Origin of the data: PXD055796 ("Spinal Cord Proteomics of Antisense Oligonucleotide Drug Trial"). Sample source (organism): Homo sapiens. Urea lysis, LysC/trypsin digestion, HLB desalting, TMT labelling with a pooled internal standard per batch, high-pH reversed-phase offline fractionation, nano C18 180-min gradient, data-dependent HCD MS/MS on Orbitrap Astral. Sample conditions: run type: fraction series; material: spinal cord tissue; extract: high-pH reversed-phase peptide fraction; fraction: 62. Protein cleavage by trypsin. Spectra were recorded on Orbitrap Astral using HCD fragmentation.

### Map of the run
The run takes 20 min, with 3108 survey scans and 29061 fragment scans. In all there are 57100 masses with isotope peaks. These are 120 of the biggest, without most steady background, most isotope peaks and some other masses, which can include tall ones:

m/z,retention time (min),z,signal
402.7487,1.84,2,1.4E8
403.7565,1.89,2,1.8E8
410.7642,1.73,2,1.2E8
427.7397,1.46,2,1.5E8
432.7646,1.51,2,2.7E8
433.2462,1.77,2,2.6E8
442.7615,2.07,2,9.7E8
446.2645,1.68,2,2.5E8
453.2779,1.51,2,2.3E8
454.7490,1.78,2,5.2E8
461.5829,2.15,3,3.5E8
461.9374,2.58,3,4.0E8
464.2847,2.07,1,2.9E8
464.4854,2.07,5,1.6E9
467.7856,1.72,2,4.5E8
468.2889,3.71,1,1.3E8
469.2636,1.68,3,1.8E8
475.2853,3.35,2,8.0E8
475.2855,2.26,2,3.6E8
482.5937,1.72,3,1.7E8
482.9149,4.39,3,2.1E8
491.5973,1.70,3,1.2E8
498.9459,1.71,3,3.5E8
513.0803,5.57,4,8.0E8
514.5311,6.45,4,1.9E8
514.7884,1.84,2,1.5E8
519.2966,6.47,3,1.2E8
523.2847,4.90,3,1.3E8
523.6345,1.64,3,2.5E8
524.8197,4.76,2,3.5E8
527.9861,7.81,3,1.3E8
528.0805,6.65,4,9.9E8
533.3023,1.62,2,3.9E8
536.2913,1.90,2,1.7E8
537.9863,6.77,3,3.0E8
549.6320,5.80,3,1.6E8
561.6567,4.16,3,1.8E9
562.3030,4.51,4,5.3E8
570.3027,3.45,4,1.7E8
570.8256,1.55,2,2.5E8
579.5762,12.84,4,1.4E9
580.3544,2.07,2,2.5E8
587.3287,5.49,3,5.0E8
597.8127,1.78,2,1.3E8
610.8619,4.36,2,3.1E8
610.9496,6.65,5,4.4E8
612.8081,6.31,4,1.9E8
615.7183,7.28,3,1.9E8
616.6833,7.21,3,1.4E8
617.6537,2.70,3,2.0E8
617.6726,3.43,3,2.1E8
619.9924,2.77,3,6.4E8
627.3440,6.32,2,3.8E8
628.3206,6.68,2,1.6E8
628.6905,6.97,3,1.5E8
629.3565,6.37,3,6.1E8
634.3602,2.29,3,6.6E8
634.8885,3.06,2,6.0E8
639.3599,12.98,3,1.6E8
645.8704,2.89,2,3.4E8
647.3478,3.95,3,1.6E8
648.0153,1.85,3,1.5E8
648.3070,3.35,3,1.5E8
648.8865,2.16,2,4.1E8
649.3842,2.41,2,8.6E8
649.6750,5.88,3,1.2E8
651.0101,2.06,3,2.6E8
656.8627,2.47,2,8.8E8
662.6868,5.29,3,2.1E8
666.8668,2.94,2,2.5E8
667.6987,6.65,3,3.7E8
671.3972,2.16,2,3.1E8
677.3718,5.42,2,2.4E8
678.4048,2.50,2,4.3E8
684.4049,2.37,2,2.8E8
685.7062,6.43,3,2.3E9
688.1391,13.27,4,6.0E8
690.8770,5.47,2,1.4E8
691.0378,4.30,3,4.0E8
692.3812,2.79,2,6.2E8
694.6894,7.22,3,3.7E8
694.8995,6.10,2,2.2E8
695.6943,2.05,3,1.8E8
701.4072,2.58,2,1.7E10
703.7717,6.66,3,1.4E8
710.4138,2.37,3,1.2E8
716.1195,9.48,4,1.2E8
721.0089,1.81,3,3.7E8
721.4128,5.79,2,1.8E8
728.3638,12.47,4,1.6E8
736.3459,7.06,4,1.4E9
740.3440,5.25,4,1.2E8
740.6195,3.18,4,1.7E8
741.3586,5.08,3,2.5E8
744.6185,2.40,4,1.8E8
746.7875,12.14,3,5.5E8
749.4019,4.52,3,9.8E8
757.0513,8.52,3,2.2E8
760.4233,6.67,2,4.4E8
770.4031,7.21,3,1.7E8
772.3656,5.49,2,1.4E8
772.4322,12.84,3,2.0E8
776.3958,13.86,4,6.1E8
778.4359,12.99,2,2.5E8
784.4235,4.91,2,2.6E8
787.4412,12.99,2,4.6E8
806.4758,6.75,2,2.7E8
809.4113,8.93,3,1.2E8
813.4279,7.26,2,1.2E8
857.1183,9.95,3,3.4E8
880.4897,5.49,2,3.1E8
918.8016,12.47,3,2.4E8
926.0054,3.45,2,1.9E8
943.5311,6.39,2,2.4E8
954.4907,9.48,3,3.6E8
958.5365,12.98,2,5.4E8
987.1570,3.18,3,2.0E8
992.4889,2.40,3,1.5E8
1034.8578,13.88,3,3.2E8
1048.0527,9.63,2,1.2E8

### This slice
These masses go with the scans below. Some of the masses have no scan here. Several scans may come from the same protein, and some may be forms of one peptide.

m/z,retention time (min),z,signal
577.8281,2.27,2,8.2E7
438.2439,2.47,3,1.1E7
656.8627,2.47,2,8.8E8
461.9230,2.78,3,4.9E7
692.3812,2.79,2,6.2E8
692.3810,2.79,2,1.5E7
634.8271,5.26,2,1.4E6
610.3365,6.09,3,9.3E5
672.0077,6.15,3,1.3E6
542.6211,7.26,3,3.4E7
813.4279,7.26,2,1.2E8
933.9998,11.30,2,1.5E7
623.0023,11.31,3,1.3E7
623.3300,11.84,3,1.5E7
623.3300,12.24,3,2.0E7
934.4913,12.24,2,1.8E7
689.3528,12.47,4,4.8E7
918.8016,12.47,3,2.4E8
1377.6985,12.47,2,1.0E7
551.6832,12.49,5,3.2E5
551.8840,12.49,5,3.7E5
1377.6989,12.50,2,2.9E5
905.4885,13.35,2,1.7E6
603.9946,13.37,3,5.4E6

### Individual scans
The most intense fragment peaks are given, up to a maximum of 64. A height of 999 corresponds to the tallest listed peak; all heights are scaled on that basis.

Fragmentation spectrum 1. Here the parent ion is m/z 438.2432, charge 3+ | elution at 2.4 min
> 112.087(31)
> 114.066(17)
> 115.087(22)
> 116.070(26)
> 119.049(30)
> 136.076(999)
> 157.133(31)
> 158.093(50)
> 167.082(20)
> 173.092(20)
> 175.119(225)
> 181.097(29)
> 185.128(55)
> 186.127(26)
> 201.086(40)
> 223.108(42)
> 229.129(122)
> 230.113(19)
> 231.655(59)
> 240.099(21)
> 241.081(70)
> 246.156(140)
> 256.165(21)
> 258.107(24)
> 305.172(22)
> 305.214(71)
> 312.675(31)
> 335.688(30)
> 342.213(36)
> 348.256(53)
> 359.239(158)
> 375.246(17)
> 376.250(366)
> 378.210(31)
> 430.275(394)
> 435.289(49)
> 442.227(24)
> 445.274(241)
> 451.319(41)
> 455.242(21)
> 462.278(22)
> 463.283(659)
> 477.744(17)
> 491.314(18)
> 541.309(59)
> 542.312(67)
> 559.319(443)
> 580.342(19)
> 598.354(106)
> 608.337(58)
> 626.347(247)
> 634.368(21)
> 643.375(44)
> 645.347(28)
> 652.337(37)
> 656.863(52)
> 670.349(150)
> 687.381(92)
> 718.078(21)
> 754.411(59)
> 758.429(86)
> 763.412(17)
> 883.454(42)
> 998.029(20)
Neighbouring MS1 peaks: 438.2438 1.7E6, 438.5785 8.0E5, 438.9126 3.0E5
Identified fragments:
- 175.119: y1
- 246.156: y2
- 359.239: y3
- 430.275: y4
- 559.319: y5
- 687.381: y6
- 376.250: b1
- 463.283: b2
- 626.347: b3
- 754.411: b4
- 883.454: b5
- 158.093: y1-NH3
- 229.129: y2-NH3
- 342.213: y3-NH3
- 541.309: y5-H2O
- 670.349: y6-NH3
- 445.274: b2-H2O
- 608.337: b3-H2O
- 348.256: a1
- 435.289: a2
- 598.354: a3
- 656.863: precursor++
- 157.133: AL-CO internal
- 173.092: EA-CO internal
- 185.128: AL internal
- 201.086: EA internal
- 230.113: QE-CO internal
- 240.099: QE-H2O internal
- 256.165: ALA internal
- 258.107: QE internal
- 442.227: QEAL internal
- 112.087: Imm-R-NH3
- 136.076: Imm-Y
- 305.214: intact tag
Sequence: [TMTpro]-ASYQEALAR
Match probability: 99%
Runners-up: none found
Source protein: Glial fibrillary acidic protein (GFAP, P14136)

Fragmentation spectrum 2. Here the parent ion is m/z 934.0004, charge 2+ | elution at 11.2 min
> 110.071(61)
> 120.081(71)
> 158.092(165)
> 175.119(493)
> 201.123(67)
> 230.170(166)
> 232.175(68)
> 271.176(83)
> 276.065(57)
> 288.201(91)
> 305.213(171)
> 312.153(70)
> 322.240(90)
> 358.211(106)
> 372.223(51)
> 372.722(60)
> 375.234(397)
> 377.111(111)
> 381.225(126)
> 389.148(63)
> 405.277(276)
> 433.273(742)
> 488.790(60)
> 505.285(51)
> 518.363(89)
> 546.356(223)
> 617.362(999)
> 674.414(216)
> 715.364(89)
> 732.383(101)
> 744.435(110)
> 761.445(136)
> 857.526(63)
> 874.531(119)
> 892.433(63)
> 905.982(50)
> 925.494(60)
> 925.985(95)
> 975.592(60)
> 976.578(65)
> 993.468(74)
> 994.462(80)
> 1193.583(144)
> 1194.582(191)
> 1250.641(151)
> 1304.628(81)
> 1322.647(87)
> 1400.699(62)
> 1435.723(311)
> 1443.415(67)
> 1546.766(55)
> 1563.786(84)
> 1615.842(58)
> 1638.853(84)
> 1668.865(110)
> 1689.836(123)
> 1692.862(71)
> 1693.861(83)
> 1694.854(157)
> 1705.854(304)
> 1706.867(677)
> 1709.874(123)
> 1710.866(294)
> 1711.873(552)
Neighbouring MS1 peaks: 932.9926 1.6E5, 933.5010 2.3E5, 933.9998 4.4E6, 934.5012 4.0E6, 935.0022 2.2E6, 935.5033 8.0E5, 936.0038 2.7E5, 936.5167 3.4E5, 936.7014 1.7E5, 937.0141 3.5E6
Identified fragments:
- 175.119: y1
- 288.201: y2
- 375.234: y3
- 617.362: y5
- 732.383: y6
- 993.468: y8
- 1193.583: y10
- 433.273: b1
- 546.356: b2
- 674.414: b3
- 761.445: b4
- 874.531: b5
- 1250.641: b8
- 1692.862: b12
- 158.092: y1-NH3
- 271.176: y2-NH3
- 358.211: y3-NH3
- 715.364: y6-NH3
- 405.277: a1
- 518.363: a2
- 925.494: precursor-NH3++
- 201.123: SL internal
- 276.065: C[Carbamidomethyl]D internal
- 377.111: TC[Carbamidomethyl]D internal
- 389.148: C[Carbamidomethyl]DL internal
- 305.213: intact tag
- 1194.582: y10 iso1
- 1693.861: b12 iso1
- 1694.854: b12 iso2
Sequence: [TMTpro]-QLQSLTC[Carbamidomethyl]DLESLR
Match probability: 99%
Runners-up: none found
Source protein: Glial fibrillary acidic protein (GFAP, P14136)

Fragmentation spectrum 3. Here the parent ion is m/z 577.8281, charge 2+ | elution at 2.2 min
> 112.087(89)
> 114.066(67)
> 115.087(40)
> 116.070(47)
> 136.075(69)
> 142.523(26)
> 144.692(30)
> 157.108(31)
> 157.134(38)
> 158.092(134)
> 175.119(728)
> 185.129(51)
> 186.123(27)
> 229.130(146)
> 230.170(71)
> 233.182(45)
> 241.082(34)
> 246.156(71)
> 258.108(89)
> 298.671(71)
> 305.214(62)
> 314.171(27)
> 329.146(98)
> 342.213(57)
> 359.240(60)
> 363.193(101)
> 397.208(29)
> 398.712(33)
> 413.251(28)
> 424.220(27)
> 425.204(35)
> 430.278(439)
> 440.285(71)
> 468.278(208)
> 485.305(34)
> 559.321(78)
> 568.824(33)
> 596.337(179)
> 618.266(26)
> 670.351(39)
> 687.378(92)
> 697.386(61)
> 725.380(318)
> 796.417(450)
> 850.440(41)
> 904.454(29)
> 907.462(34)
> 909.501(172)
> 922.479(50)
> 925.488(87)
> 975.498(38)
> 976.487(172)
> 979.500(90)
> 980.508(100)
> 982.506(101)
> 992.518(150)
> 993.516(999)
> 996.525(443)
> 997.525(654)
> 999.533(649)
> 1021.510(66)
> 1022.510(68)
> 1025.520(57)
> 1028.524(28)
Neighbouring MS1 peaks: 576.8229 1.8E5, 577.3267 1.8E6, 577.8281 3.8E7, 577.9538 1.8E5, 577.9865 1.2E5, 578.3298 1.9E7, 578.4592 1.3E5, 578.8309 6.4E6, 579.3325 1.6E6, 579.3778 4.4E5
Against scan 1, the neutral mass is about 158.07 Da lighter. Recurring here: scan 1's y1, y2, y3, y4, y5 and y6. Shifted by that mass: that scan's b3 to 468.278 (b1 here), b4 to 596.337 (b2 here), b5 to 725.380 (b3 here).
Identified fragments:
- 175.119: y1
- 246.156: y2
- 359.240: y3
- 430.278: y4
- 559.321: y5
- 687.378: y6
- 468.278: b1
- 596.337: b2
- 725.380: b3
- 796.417: b4
- 909.501: b5
- 157.108: y1-H2O
- 158.092: y1-NH3
- 229.130: y2-NH3
- 342.213: y3-NH3
- 413.251: y4-NH3
- 670.351: y6-NH3
- 440.285: a1
- 697.386: a3
- 568.824: precursor-H2O++
- 157.134: AL-CO internal
- 185.129: AL internal
- 258.108: QE internal
- 314.171: EAL internal
- 329.146: QEA internal
- 112.087: Imm-R-NH3
- 136.075: Imm-Y
- 305.214: intact tag
Sequence: [TMTpro]-YQEALAR
Match probability: 99%
Runners-up: none found
Source protein: Glial fibrillary acidic protein (GFAP, P14136)

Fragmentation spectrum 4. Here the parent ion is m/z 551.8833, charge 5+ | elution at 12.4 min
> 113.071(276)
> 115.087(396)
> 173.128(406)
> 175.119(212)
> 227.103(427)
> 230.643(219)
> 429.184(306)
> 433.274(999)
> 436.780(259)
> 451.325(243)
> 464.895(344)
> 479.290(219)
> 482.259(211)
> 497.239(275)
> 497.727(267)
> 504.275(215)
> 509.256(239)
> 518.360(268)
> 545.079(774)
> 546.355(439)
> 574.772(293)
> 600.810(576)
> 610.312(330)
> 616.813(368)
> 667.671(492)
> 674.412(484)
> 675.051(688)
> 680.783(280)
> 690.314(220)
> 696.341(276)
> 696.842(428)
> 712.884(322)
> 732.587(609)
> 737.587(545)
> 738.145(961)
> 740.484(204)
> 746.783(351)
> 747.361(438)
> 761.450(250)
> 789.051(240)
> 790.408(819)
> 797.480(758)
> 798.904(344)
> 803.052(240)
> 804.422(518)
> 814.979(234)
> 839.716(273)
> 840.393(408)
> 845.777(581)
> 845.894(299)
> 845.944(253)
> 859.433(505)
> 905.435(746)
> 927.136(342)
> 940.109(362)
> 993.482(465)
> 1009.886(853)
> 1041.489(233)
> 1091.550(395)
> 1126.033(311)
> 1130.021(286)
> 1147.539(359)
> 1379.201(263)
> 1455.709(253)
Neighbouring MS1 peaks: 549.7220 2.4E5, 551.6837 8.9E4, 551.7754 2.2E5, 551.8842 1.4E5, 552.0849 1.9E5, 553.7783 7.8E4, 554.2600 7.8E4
Identified fragments:
- 175.119: y1
- 504.275: y4
- 696.341: y12++
- 433.274: b1
- 546.355: b2
- 674.412: b3
- 761.450: b4
- 518.360: a2
- 696.842: y12++ iso1
Sequence: [TMTpro]-QLQSLTC[Carbamidomethyl]DLESLRGTN[Deamidated]ESLER via the M+1 peak
Match probability: 40%
Runners-up: [TMTpro]-QLQSLTC[Carbamidomethyl]DLESLRGTNESLER via the M+2 peak, 30%
The 1 Da shift has two readings: isotope or deamidation.
Source protein: Glial fibrillary acidic protein (GFAP, P14136), if the peptide is right

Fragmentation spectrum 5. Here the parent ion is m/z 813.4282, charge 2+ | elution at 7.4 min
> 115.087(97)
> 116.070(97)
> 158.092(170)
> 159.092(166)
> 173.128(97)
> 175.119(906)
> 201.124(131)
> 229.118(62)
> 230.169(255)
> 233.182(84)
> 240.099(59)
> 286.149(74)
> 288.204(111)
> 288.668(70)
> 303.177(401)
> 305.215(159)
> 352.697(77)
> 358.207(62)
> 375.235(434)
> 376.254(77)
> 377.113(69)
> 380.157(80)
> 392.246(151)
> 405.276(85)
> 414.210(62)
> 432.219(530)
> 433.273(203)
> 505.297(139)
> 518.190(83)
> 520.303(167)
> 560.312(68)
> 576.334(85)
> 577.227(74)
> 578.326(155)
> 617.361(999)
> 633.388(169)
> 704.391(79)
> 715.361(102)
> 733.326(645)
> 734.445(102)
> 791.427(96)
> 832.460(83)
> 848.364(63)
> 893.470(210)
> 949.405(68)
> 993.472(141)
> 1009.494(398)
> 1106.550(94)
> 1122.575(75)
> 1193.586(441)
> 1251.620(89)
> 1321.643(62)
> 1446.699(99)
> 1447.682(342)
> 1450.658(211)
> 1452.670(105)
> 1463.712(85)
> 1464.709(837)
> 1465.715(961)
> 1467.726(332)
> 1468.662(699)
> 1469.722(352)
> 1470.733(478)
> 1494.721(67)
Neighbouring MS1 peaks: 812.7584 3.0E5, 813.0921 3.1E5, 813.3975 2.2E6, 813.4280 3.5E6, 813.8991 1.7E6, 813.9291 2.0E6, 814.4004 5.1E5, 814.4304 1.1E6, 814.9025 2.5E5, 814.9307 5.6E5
Compared with scan 2, this peptide measures about 241.14 Da lighter. Recurring here: scan 2's b1, y1, y2, y3, y5, y8 and y10. Shifted by that mass: scan 2's b4 to 520.303 (b2 here), b5 to 633.388 (b3 here), b8 to 1009.494 (b6 here).
Identified fragments:
- 175.119: y1
- 288.204: y2
- 375.235: y3
- 617.361: y5
- 993.472: y8
- 1106.550: y9
- 1193.586: y10
- 433.273: b1
- 520.303: b2
- 633.388: b3
- 1009.494: b6
- 1122.575: b7
- 1251.620: b8
- 158.092: y1-NH3
- 358.207: y3-NH3
- 715.361: y6-NH3
- 405.276: a1
- 377.113: TC[Carbamidomethyl]D internal
- 518.190: C[Carbamidomethyl]DLE internal
- 305.215: intact tag
Sequence: [TMTpro]-QSLTC[Carbamidomethyl]DLESLR
Match probability: 99%
Runners-up: none found
Source protein: Glial fibrillary acidic protein (GFAP, P14136)

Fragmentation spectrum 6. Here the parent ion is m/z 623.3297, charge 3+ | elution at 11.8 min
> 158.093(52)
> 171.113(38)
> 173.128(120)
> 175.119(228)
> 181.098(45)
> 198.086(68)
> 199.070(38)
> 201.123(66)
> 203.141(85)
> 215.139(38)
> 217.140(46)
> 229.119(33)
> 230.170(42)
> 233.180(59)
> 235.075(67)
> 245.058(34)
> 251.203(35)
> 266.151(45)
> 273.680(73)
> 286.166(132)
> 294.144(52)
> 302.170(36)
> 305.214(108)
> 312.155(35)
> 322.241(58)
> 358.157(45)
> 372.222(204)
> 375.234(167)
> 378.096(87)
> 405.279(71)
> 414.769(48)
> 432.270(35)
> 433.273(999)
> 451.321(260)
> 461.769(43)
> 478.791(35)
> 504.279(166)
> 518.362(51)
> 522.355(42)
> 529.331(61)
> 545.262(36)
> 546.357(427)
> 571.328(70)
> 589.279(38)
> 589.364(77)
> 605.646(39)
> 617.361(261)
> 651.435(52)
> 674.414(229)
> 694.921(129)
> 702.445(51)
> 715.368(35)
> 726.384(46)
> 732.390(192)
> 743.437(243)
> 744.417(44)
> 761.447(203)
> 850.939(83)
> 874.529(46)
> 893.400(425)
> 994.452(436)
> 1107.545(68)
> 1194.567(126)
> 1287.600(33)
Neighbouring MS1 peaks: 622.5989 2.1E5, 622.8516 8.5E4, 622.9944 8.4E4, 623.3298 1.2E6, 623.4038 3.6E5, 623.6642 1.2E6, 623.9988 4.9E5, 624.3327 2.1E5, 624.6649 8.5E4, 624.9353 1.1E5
Identified fragments: no assignments
Sequence: no confident match

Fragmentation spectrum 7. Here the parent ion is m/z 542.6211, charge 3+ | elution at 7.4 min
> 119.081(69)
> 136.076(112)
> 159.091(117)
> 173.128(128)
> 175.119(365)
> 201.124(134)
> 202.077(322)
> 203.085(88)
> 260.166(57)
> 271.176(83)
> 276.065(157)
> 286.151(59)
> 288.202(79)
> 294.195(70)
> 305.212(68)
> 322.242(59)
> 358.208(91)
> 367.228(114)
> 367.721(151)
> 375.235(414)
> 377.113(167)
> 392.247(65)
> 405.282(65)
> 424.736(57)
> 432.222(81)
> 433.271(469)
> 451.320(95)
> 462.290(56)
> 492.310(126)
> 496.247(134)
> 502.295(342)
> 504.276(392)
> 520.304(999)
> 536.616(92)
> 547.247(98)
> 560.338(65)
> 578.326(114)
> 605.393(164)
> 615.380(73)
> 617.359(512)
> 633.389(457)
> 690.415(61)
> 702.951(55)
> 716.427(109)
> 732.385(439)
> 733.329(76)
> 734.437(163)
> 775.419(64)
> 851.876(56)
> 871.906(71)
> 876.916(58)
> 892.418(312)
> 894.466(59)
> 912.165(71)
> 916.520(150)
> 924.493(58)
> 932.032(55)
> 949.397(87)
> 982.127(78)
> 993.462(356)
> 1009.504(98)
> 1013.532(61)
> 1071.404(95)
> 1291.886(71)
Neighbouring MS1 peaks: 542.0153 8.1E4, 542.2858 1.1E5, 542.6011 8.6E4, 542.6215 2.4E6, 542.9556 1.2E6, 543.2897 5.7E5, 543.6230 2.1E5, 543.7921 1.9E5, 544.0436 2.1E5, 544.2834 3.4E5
Same neutral mass as scan 5, in a different charge state and at about the same time. The peaks in common include scan 5's b1, b2, b3, y1, y2, y3, y5 and y8.
Identified fragments:
- 175.119: y1
- 288.202: y2
- 375.235: y3
- 504.276: y4
- 617.359: y5
- 732.385: y6
- 892.418: y7
- 993.462: y8
- 433.271: b1
- 520.304: b2
- 633.389: b3
- 734.437: b4
- 894.466: b5
- 271.176: y2-NH3
- 358.208: y3-NH3
- 502.295: b2-H2O
- 615.380: b3-H2O
- 716.427: b4-H2O
- 405.282: a1
- 492.310: a2
- 605.393: a3
- 536.616: precursor-H2O+++
- 173.128: SL-CO internal
- 201.124: SL internal
- 276.065: C[Carbamidomethyl]D internal
- 377.113: TC[Carbamidomethyl]D internal
- 305.212: intact tag
Sequence: [TMTpro]-QSLTC[Carbamidomethyl]DLESLR
Match probability: 99%
Runners-up: none found
Source protein: Glial fibrillary acidic protein (GFAP, P14136)

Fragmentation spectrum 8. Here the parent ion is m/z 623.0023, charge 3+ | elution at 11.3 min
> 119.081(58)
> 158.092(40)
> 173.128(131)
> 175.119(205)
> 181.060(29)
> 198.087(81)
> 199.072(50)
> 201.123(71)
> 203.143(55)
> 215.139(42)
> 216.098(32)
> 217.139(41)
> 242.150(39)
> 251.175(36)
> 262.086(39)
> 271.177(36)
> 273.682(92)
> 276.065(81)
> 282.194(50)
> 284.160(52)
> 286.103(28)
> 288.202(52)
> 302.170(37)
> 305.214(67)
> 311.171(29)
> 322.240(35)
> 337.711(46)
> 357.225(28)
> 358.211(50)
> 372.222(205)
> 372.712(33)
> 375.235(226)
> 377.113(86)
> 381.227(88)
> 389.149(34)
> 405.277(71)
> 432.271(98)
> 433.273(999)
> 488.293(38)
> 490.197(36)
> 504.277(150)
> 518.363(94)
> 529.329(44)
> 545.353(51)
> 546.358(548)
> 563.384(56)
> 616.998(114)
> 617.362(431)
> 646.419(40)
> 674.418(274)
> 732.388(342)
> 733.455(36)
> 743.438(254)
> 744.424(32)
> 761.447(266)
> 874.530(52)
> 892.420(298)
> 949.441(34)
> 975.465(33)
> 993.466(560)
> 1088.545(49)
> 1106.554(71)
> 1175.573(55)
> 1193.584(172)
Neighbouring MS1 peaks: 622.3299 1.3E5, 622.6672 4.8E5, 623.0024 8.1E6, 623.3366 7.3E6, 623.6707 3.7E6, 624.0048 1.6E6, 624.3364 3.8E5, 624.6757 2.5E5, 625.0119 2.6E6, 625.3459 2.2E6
Same neutral mass as scan 2, in a different charge state and at about the same time. Shared peaks include that scan's b5, y1, y2, y3, y5, y6, y8 and y10.
Identified fragments:
- 175.119: y1
- 288.202: y2
- 375.235: y3
- 504.277: y4
- 617.362: y5
- 732.388: y6
- 892.420: y7
- 993.466: y8
- 1106.554: y9
- 1193.584: y10
- 433.273: b1
- 546.358: b2
- 674.418: b3
- 761.447: b4
- 874.530: b5
- 158.092: y1-NH3
- 271.177: y2-NH3
- 357.225: y3-H2O
- 358.211: y3-NH3
- 975.465: y8-H2O
- 1088.545: y9-H2O
- 1175.573: y10-H2O
- 529.329: b2-NH3
- 743.438: b4-H2O
- 744.424: b4-NH3
- 405.277: a1
- 518.363: a2
- 646.419: a3
- 733.455: a4
- 616.998: precursor-H2O+++
- 173.128: SL-CO internal
- 198.087: QS-H2O internal
- 201.123: SL internal
- 215.139: LT internal
- 216.098: QS internal
- 242.150: LQ internal
- 262.086: TC[Carbamidomethyl] internal
- 276.065: C[Carbamidomethyl]D internal
- 284.160: SLT-H2O internal
- 302.170: SLT internal
- 377.113: TC[Carbamidomethyl]D internal
- 389.149: C[Carbamidomethyl]DL internal
- 490.197: LTC[Carbamidomethyl]D internal
- 305.214: intact tag
Sequence: [TMTpro]-QLQSLTC[Carbamidomethyl]DLESLR
Match probability: 99%
Runners-up: none found
Source protein: Glial fibrillary acidic protein (GFAP, P14136)

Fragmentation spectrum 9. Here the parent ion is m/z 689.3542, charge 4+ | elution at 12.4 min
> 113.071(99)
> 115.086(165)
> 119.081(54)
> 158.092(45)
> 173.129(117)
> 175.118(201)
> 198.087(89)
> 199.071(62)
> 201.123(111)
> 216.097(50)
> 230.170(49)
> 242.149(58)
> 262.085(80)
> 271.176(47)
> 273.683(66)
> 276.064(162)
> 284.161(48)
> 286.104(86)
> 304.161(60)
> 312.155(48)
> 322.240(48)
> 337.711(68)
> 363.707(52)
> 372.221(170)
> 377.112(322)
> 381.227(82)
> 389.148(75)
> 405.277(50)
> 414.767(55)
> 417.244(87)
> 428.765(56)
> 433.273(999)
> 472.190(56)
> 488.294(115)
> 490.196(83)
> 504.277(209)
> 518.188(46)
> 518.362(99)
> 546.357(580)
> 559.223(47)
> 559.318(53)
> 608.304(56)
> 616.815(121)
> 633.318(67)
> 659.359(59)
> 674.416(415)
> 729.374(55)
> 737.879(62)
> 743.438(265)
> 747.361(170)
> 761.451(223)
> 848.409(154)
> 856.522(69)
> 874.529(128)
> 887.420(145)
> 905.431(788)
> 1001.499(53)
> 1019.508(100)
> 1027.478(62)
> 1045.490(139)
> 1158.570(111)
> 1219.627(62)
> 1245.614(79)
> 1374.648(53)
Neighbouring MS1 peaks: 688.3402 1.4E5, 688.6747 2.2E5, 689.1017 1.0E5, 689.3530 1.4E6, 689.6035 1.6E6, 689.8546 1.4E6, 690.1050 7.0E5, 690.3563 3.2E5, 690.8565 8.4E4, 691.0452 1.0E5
Against scan 2, this peptide measures about 887.40 Da heavier. Shared peaks include that scan's b1, b2, b3, b4, b5 and y1.
Identified fragments:
- 175.118: y1
- 304.161: y2
- 417.244: y3
- 504.277: y4
- 633.318: y5
- 747.361: y6
- 848.409: y7
- 905.431: y8
- 433.273: b1
- 546.357: b2
- 674.416: b3
- 761.451: b4
- 874.529: b5
- 158.092: y1-NH3
- 887.420: y8-H2O
- 1045.490: y9-NH3
- 1158.570: y10-NH3
- 1245.614: y11-NH3
- 1374.648: y12-NH3
- 743.438: b4-H2O
- 856.522: b5-H2O
- 405.277: a1
- 518.362: a2
- 173.129: SL-CO internal
- 198.087: QS-H2O internal
- 201.123: SL internal
- 216.097: QS internal
- 242.149: LQ internal
- 262.085: TC[Carbamidomethyl] internal
- 271.176: LR[Deamidated] internal
- 276.064: C[Carbamidomethyl]D internal
- 377.112: TC[Carbamidomethyl]D internal
- 389.148: C[Carbamidomethyl]DL internal
- 490.196: LTC[Carbamidomethyl]D internal
- 518.188: C[Carbamidomethyl]DLE internal
Sequence: [TMTpro]-QLQSLTC[Carbamidomethyl]DLESLR[Deamidated]GTNESLER
Match probability: 90%
Runners-up: none found
Source protein: Glial fibrillary acidic protein (GFAP, P14136)

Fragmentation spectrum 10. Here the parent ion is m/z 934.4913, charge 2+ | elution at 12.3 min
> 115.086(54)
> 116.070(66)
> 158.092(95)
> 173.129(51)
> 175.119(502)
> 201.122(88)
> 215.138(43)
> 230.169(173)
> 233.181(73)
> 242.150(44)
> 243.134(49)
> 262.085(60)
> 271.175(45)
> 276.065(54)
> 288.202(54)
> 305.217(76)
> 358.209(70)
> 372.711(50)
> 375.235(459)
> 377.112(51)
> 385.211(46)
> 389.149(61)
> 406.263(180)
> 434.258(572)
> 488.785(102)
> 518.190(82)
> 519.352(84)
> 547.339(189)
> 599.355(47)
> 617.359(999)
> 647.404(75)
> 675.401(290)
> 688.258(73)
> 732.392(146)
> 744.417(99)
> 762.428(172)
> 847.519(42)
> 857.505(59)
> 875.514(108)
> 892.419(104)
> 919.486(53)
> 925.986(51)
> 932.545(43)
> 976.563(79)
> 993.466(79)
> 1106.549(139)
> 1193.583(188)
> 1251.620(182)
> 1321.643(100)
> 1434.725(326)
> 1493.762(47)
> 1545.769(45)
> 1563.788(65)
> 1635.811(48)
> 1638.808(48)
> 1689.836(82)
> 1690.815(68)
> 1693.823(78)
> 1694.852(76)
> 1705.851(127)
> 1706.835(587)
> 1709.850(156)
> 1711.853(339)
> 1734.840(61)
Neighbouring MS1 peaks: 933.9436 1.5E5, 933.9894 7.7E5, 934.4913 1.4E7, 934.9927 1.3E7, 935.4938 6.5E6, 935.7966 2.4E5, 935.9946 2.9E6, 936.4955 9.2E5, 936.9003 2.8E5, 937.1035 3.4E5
Relative to scan 2, the neutral mass is about 0.98 Da heavier. Shared peaks include scan 2's y1, y2, y3, y5, y6, y8 and y10. Shifted by that mass: that scan's b1 to 434.258, b2 to 547.339, b3 to 675.401, b4 to 762.428, b5 to 875.514.
Identified fragments:
- 175.119: y1
- 288.202: y2
- 375.235: y3
- 617.359: y5
- 732.392: y6
- 892.419: y7
- 993.466: y8
- 1106.549: y9
- 1193.583: y10
- 1321.643: y11
- 1434.725: y12
- 434.258: b1
- 547.339: b2
- 675.401: b3
- 762.428: b4
- 875.514: b5
- 976.563: b6
- 1251.620: b8
- 158.092: y1-NH3
- 271.175: y2-NH3
- 358.209: y3-NH3
- 599.355: y5-H2O
- 744.417: b4-H2O
- 857.505: b5-H2O
- 406.263: a1
- 647.404: a3
- 847.519: a5
- 925.986: precursor-NH3++
- 173.129: SL-CO internal
- 201.122: SL internal
- 215.138: LT internal
- 242.150: LQ internal
- 243.134: LE internal
- 262.085: TC[Carbamidomethyl] internal
- 276.065: C[Carbamidomethyl]D internal
- 377.112: TC[Carbamidomethyl]D internal
- 389.149: C[Carbamidomethyl]DL internal
- 518.190: C[Carbamidomethyl]DLE internal
- 305.217: intact tag
Sequence: [TMTpro]-Q[Deamidated]LQSLTC[Carbamidomethyl]DLESLR
Match probability: 99%
Runners-up: none found
Source protein: Glial fibrillary acidic protein (GFAP, P14136)

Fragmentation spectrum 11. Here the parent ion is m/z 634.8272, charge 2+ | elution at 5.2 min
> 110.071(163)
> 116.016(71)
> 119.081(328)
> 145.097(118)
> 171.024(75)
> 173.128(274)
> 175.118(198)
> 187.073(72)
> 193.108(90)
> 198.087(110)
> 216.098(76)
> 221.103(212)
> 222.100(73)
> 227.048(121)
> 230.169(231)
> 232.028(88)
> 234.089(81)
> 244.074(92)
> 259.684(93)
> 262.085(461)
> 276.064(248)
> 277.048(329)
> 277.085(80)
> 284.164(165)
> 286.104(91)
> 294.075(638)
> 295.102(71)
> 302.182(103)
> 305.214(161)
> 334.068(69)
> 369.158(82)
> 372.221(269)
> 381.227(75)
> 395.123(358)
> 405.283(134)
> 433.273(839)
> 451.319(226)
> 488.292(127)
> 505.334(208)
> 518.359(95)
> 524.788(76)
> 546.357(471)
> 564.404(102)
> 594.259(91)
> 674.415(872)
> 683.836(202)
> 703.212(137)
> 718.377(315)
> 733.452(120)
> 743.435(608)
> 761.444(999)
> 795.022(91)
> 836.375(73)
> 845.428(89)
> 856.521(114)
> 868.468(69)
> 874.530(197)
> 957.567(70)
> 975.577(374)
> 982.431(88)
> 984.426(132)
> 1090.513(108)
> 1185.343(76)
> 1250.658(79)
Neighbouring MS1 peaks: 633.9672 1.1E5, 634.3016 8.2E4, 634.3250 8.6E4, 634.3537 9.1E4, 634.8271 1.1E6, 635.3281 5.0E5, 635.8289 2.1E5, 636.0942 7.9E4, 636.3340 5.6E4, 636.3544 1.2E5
Against scan 8, this peptide measures about 598.35 Da lighter. The peaks in common include that scan's b1, b2, b3, b4 and b5. Moved by the same mass: scan 8's y7 to 294.075 (y2 here), y8 to 395.123 (y3 here).
Identified fragments:
- 294.075: y2
- 395.123: y3
- 836.375: y7
- 433.273: b1
- 546.357: b2
- 674.415: b3
- 761.444: b4
- 874.530: b5
- 975.577: b6
- 276.064: y2-H2O
- 743.435: b4-H2O
- 856.521: b5-H2O
- 957.567: b6-H2O
- 518.359: a2
- 733.452: a4
- 198.087: QS-H2O internal
- 216.098: QS internal
- 234.089: TC[Carbamidomethyl]-CO internal
- 244.074: TC[Carbamidomethyl]-H2O internal
- 262.085: TC[Carbamidomethyl] internal
- 305.214: intact tag
Sequence: [TMTpro]-QLQSLTC[Carbamidomethyl]D
Match probability: 99%
Runners-up: none found
Source protein: Glial fibrillary acidic protein (GFAP, P14136)

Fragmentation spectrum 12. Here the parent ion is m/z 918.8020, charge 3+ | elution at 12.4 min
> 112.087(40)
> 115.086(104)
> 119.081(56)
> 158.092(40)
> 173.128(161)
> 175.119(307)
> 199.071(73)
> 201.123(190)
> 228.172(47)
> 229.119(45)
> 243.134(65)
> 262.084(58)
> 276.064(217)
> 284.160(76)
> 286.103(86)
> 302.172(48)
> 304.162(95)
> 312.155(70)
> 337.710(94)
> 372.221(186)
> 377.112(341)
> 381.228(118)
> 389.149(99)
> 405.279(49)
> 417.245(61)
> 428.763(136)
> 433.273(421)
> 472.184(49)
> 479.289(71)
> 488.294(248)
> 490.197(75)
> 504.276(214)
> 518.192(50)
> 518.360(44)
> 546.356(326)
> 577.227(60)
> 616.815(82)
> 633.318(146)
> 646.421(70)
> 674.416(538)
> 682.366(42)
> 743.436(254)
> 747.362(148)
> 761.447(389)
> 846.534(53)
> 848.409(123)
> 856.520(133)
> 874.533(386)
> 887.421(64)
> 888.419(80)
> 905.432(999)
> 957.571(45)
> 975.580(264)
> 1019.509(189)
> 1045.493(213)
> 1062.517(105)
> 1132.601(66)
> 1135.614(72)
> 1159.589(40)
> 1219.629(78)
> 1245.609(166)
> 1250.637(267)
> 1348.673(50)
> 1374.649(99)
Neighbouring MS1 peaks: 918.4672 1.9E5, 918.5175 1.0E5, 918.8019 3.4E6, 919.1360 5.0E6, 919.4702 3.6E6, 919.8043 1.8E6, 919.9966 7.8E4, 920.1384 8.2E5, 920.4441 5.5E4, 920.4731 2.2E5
The same neutral mass as scan 9, in a different charge state and at about the same time. Shared peaks include scan 9's y1, y2, y3, y4, y5, y6, y7 and y8.
Identified fragments:
- 175.119: y1
- 304.162: y2
- 417.245: y3
- 504.276: y4
- 633.318: y5
- 747.362: y6
- 848.409: y7
- 905.432: y8
- 1062.517: y9
- 433.273: b1
- 546.356: b2
- 674.416: b3
- 761.447: b4
- 874.533: b5
- 975.580: b6
- 1135.614: b7
- 1250.637: b8
- 158.092: y1-NH3
- 887.421: y8-H2O
- 1045.493: y9-NH3
- 1245.609: y11-NH3
- 1374.649: y12-NH3
- 743.436: b4-H2O
- 856.520: b5-H2O
- 957.571: b6-H2O
- 405.279: a1
- 518.360: a2
- 646.421: a3
- 846.534: a5
- 173.128: SL-CO internal
- 201.123: SL internal
- 229.119: DL internal
- 243.134: LE internal
- 262.084: TC[Carbamidomethyl] internal
- 276.064: C[Carbamidomethyl]D internal
- 284.160: SLT-H2O internal
- 302.172: SLT internal
- 377.112: TC[Carbamidomethyl]D internal
- 389.149: C[Carbamidomethyl]DL internal
- 490.197: LTC[Carbamidomethyl]D internal
- 518.192: C[Carbamidomethyl]DLE internal
- 112.087: Imm-R-NH3
Sequence: [TMTpro]-QLQSLTC[Carbamidomethyl]DLESLR[Deamidated]GTNESLER
Match probability: 90%
Runners-up: none found
Source protein: Glial fibrillary acidic protein (GFAP, P14136)

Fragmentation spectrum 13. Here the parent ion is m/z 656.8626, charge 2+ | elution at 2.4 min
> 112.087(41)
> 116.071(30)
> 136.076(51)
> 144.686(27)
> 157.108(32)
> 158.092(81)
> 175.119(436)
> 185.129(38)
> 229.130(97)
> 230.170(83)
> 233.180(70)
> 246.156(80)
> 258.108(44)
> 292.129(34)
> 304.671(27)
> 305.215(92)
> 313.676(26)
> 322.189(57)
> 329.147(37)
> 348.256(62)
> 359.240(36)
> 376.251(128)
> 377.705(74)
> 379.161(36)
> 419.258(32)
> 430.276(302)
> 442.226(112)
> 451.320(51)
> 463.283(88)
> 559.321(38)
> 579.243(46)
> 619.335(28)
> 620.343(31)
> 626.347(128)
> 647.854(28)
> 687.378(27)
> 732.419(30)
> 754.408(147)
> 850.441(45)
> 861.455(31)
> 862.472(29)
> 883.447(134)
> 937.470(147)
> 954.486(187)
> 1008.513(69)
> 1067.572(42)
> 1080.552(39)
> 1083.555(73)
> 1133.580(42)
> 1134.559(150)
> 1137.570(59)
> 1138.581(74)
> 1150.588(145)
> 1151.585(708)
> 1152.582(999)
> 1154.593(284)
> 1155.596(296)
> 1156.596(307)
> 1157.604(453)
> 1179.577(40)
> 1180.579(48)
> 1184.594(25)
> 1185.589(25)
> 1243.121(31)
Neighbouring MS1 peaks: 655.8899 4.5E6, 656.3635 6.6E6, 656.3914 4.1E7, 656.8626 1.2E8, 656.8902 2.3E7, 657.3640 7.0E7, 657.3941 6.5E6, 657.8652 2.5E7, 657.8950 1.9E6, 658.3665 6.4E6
Same neutral mass as scan 1, in a different charge state and at about the same time. Recurring here: that scan's b4, b5, y1, y2, y3, y4, y5 and y6.
Identified fragments:
- 175.119: y1
- 246.156: y2
- 359.240: y3
- 430.276: y4
- 559.321: y5
- 687.378: y6
- 850.441: y7
- 937.470: y8
- 376.251: b1
- 463.283: b2
- 626.347: b3
- 754.408: b4
- 883.447: b5
- 954.486: b6
- 1067.572: b7
- 157.108: y1-H2O
- 158.092: y1-NH3
- 229.130: y2-NH3
- 348.256: a1
- 647.854: precursor-H2O++
- 329.147: QEA internal
- 379.161: SYQ internal
- 442.226: QEAL internal
- 112.087: Imm-R-NH3
- 136.076: Imm-Y
- 305.215: intact tag
Sequence: [TMTpro]-ASYQEALAR
Match probability: 99%
Runners-up: none found
Source protein: Glial fibrillary acidic protein (GFAP, P14136)

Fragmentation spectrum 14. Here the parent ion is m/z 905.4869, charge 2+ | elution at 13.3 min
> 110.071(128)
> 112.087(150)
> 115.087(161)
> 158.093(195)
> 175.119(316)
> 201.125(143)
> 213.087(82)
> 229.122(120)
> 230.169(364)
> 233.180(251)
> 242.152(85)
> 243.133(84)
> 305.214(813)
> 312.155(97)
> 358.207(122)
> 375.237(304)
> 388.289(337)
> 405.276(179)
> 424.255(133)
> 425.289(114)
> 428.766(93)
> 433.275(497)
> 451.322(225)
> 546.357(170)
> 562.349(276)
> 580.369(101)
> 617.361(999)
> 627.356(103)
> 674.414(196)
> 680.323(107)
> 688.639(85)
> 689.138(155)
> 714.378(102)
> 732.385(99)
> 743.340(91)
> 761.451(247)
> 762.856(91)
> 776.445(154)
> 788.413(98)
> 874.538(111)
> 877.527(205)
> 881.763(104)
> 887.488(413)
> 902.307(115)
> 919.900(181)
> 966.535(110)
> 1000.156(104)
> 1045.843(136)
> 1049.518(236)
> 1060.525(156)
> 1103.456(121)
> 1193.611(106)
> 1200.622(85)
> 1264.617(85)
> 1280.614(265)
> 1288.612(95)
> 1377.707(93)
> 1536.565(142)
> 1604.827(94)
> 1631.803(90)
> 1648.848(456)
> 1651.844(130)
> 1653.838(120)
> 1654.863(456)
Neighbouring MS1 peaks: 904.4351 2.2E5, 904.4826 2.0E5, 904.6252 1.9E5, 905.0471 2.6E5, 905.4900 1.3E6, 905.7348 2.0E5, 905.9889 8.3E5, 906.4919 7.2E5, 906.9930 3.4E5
Against scan 8, the neutral mass is about 57.03 Da lighter. Shared peaks include that scan's b2, b3, b4, b5, y1, y3, y5 and y6. Shifted by that mass: that scan's y9 to 1049.518.
Identified fragments:
- 175.119: y1
- 375.237: y3
- 617.361: y5
- 732.385: y6
- 1049.518: y9
- 1264.617: y11
- 1377.707: y12
- 433.275: b1
- 546.357: b2
- 674.414: b3
- 761.451: b4
- 874.538: b5
- 1193.611: b8
- 158.093: y1-NH3
- 358.207: y3-NH3
- 714.378: y6-H2O
- 405.276: a1
- 112.087: Imm-R-NH3
- 305.214: intact tag
Sequence: [TMTpro]-QLQSLTCDLESLR
Match probability: 99%
Runners-up: none found
Source protein: Glial fibrillary acidic protein (GFAP, P14136)

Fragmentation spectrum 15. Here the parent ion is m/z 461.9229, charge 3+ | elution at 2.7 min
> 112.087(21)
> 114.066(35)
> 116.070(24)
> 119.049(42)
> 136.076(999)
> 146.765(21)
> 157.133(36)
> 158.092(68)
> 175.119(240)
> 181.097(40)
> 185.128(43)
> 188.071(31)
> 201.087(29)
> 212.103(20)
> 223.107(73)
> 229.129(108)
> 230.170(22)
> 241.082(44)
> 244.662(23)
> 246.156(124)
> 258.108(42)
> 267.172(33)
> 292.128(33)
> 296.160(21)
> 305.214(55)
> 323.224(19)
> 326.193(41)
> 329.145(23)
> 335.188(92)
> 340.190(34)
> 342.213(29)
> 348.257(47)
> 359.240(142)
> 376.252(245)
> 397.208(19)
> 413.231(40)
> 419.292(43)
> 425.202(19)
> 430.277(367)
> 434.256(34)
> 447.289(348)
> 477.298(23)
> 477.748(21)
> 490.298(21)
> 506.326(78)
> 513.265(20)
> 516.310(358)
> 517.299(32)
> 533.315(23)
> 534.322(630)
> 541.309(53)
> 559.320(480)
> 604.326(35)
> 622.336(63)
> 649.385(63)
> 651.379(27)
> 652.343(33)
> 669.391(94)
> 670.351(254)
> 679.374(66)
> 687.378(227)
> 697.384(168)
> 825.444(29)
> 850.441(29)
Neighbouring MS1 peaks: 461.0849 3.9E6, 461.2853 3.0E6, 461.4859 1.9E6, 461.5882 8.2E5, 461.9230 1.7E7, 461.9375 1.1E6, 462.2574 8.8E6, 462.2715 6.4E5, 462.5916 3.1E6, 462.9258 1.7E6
Against scan 13, the neutral mass is about 71.04 Da heavier. The peaks in common include that scan's b1, y1, y2, y3, y4, y5, y6 and y7. Moved by the same mass: that scan's b2 to 534.322 (b3 here), b3 to 697.384 (b4 here), b4 to 825.444 (b5 here).
Identified fragments:
- 175.119: y1
- 246.156: y2
- 359.240: y3
- 430.277: y4
- 559.320: y5
- 687.378: y6
- 850.441: y7
- 376.252: b1
- 447.289: b2
- 534.322: b3
- 697.384: b4
- 825.444: b5
- 158.092: y1-NH3
- 229.129: y2-NH3
- 342.213: y3-NH3
- 541.309: y5-H2O
- 670.351: y6-NH3
- 335.188: y6-H2O++
- 516.310: b3-H2O
- 679.374: b4-H2O
- 348.257: a1
- 419.292: a2
- 506.326: a3
- 669.391: a4
- 157.133: AL-CO internal
- 185.128: AL internal
- 201.087: EA internal
- 258.108: QE internal
- 292.128: YQ internal
- 329.145: QEA internal
- 112.087: Imm-R-NH3
- 136.076: Imm-Y
- 305.214: intact tag
Sequence: [TMTpro]-AASYQEALAR
Match probability: 99%
Runners-up: none found
Source protein: Glial fibrillary acidic protein (GFAP, P14136)

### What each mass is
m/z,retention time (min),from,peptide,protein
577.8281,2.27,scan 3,[TMTpro]-YQEALAR,GFAP
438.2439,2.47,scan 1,[TMTpro]-ASYQEALAR,GFAP
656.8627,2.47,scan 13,[TMTpro]-ASYQEALAR,GFAP
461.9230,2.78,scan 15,[TMTpro]-AASYQEALAR,GFAP
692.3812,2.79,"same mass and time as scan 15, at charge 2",[TMTpro]-AASYQEALAR,GFAP
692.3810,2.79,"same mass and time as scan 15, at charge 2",[TMTpro]-AASYQEALAR,GFAP
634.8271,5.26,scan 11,[TMTpro]-QLQSLTC[Carbamidomethyl]D,GFAP
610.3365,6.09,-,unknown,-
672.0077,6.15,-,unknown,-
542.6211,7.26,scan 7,[TMTpro]-QSLTC[Carbamidomethyl]DLESLR,GFAP
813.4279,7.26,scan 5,[TMTpro]-QSLTC[Carbamidomethyl]DLESLR,GFAP
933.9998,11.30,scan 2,[TMTpro]-QLQSLTC[Carbamidomethyl]DLESLR,GFAP
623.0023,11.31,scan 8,[TMTpro]-QLQSLTC[Carbamidomethyl]DLESLR,GFAP
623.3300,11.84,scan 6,unknown,-
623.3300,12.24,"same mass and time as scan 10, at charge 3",[TMTpro]-Q[Deamidated]LQSLTC[Carbamidomethyl]DLESLR,GFAP
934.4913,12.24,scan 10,[TMTpro]-Q[Deamidated]LQSLTC[Carbamidomethyl]DLESLR,GFAP
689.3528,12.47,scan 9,[TMTpro]-QLQSLTC[Carbamidomethyl]DLESLR[Deamidated]GTNESLER,GFAP
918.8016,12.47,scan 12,[TMTpro]-QLQSLTC[Carbamidomethyl]DLESLR[Deamidated]GTNESLER,GFAP
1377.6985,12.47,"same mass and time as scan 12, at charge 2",[TMTpro]-QLQSLTC[Carbamidomethyl]DLESLR[Deamidated]GTNESLER,GFAP
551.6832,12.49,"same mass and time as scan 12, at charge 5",[TMTpro]-QLQSLTC[Carbamidomethyl]DLESLR[Deamidated]GTNESLER,GFAP
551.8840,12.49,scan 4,[TMTpro]-QLQSLTC[Carbamidomethyl]DLESLRGTN[Deamidated]ESLER via the M+1 peak (only a guess),"GFAP, if the peptide is right"
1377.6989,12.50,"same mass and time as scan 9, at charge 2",[TMTpro]-QLQSLTC[Carbamidomethyl]DLESLR[Deamidated]GTNESLER,GFAP
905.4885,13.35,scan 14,[TMTpro]-QLQSLTCDLESLR,GFAP
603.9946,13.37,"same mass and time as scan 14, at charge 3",[TMTpro]-QLQSLTCDLESLR,GFAP

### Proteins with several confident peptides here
- Scans 1, 2, 3, 5, 7, 8, 9, 10, 11, 12, 13, 14 and 15: 7 peptides of Glial fibrillary acidic protein (GFAP, P14136). These scans cover residues 288-308 and 321-330 of its 432 residues. Scan 4 may belong here too.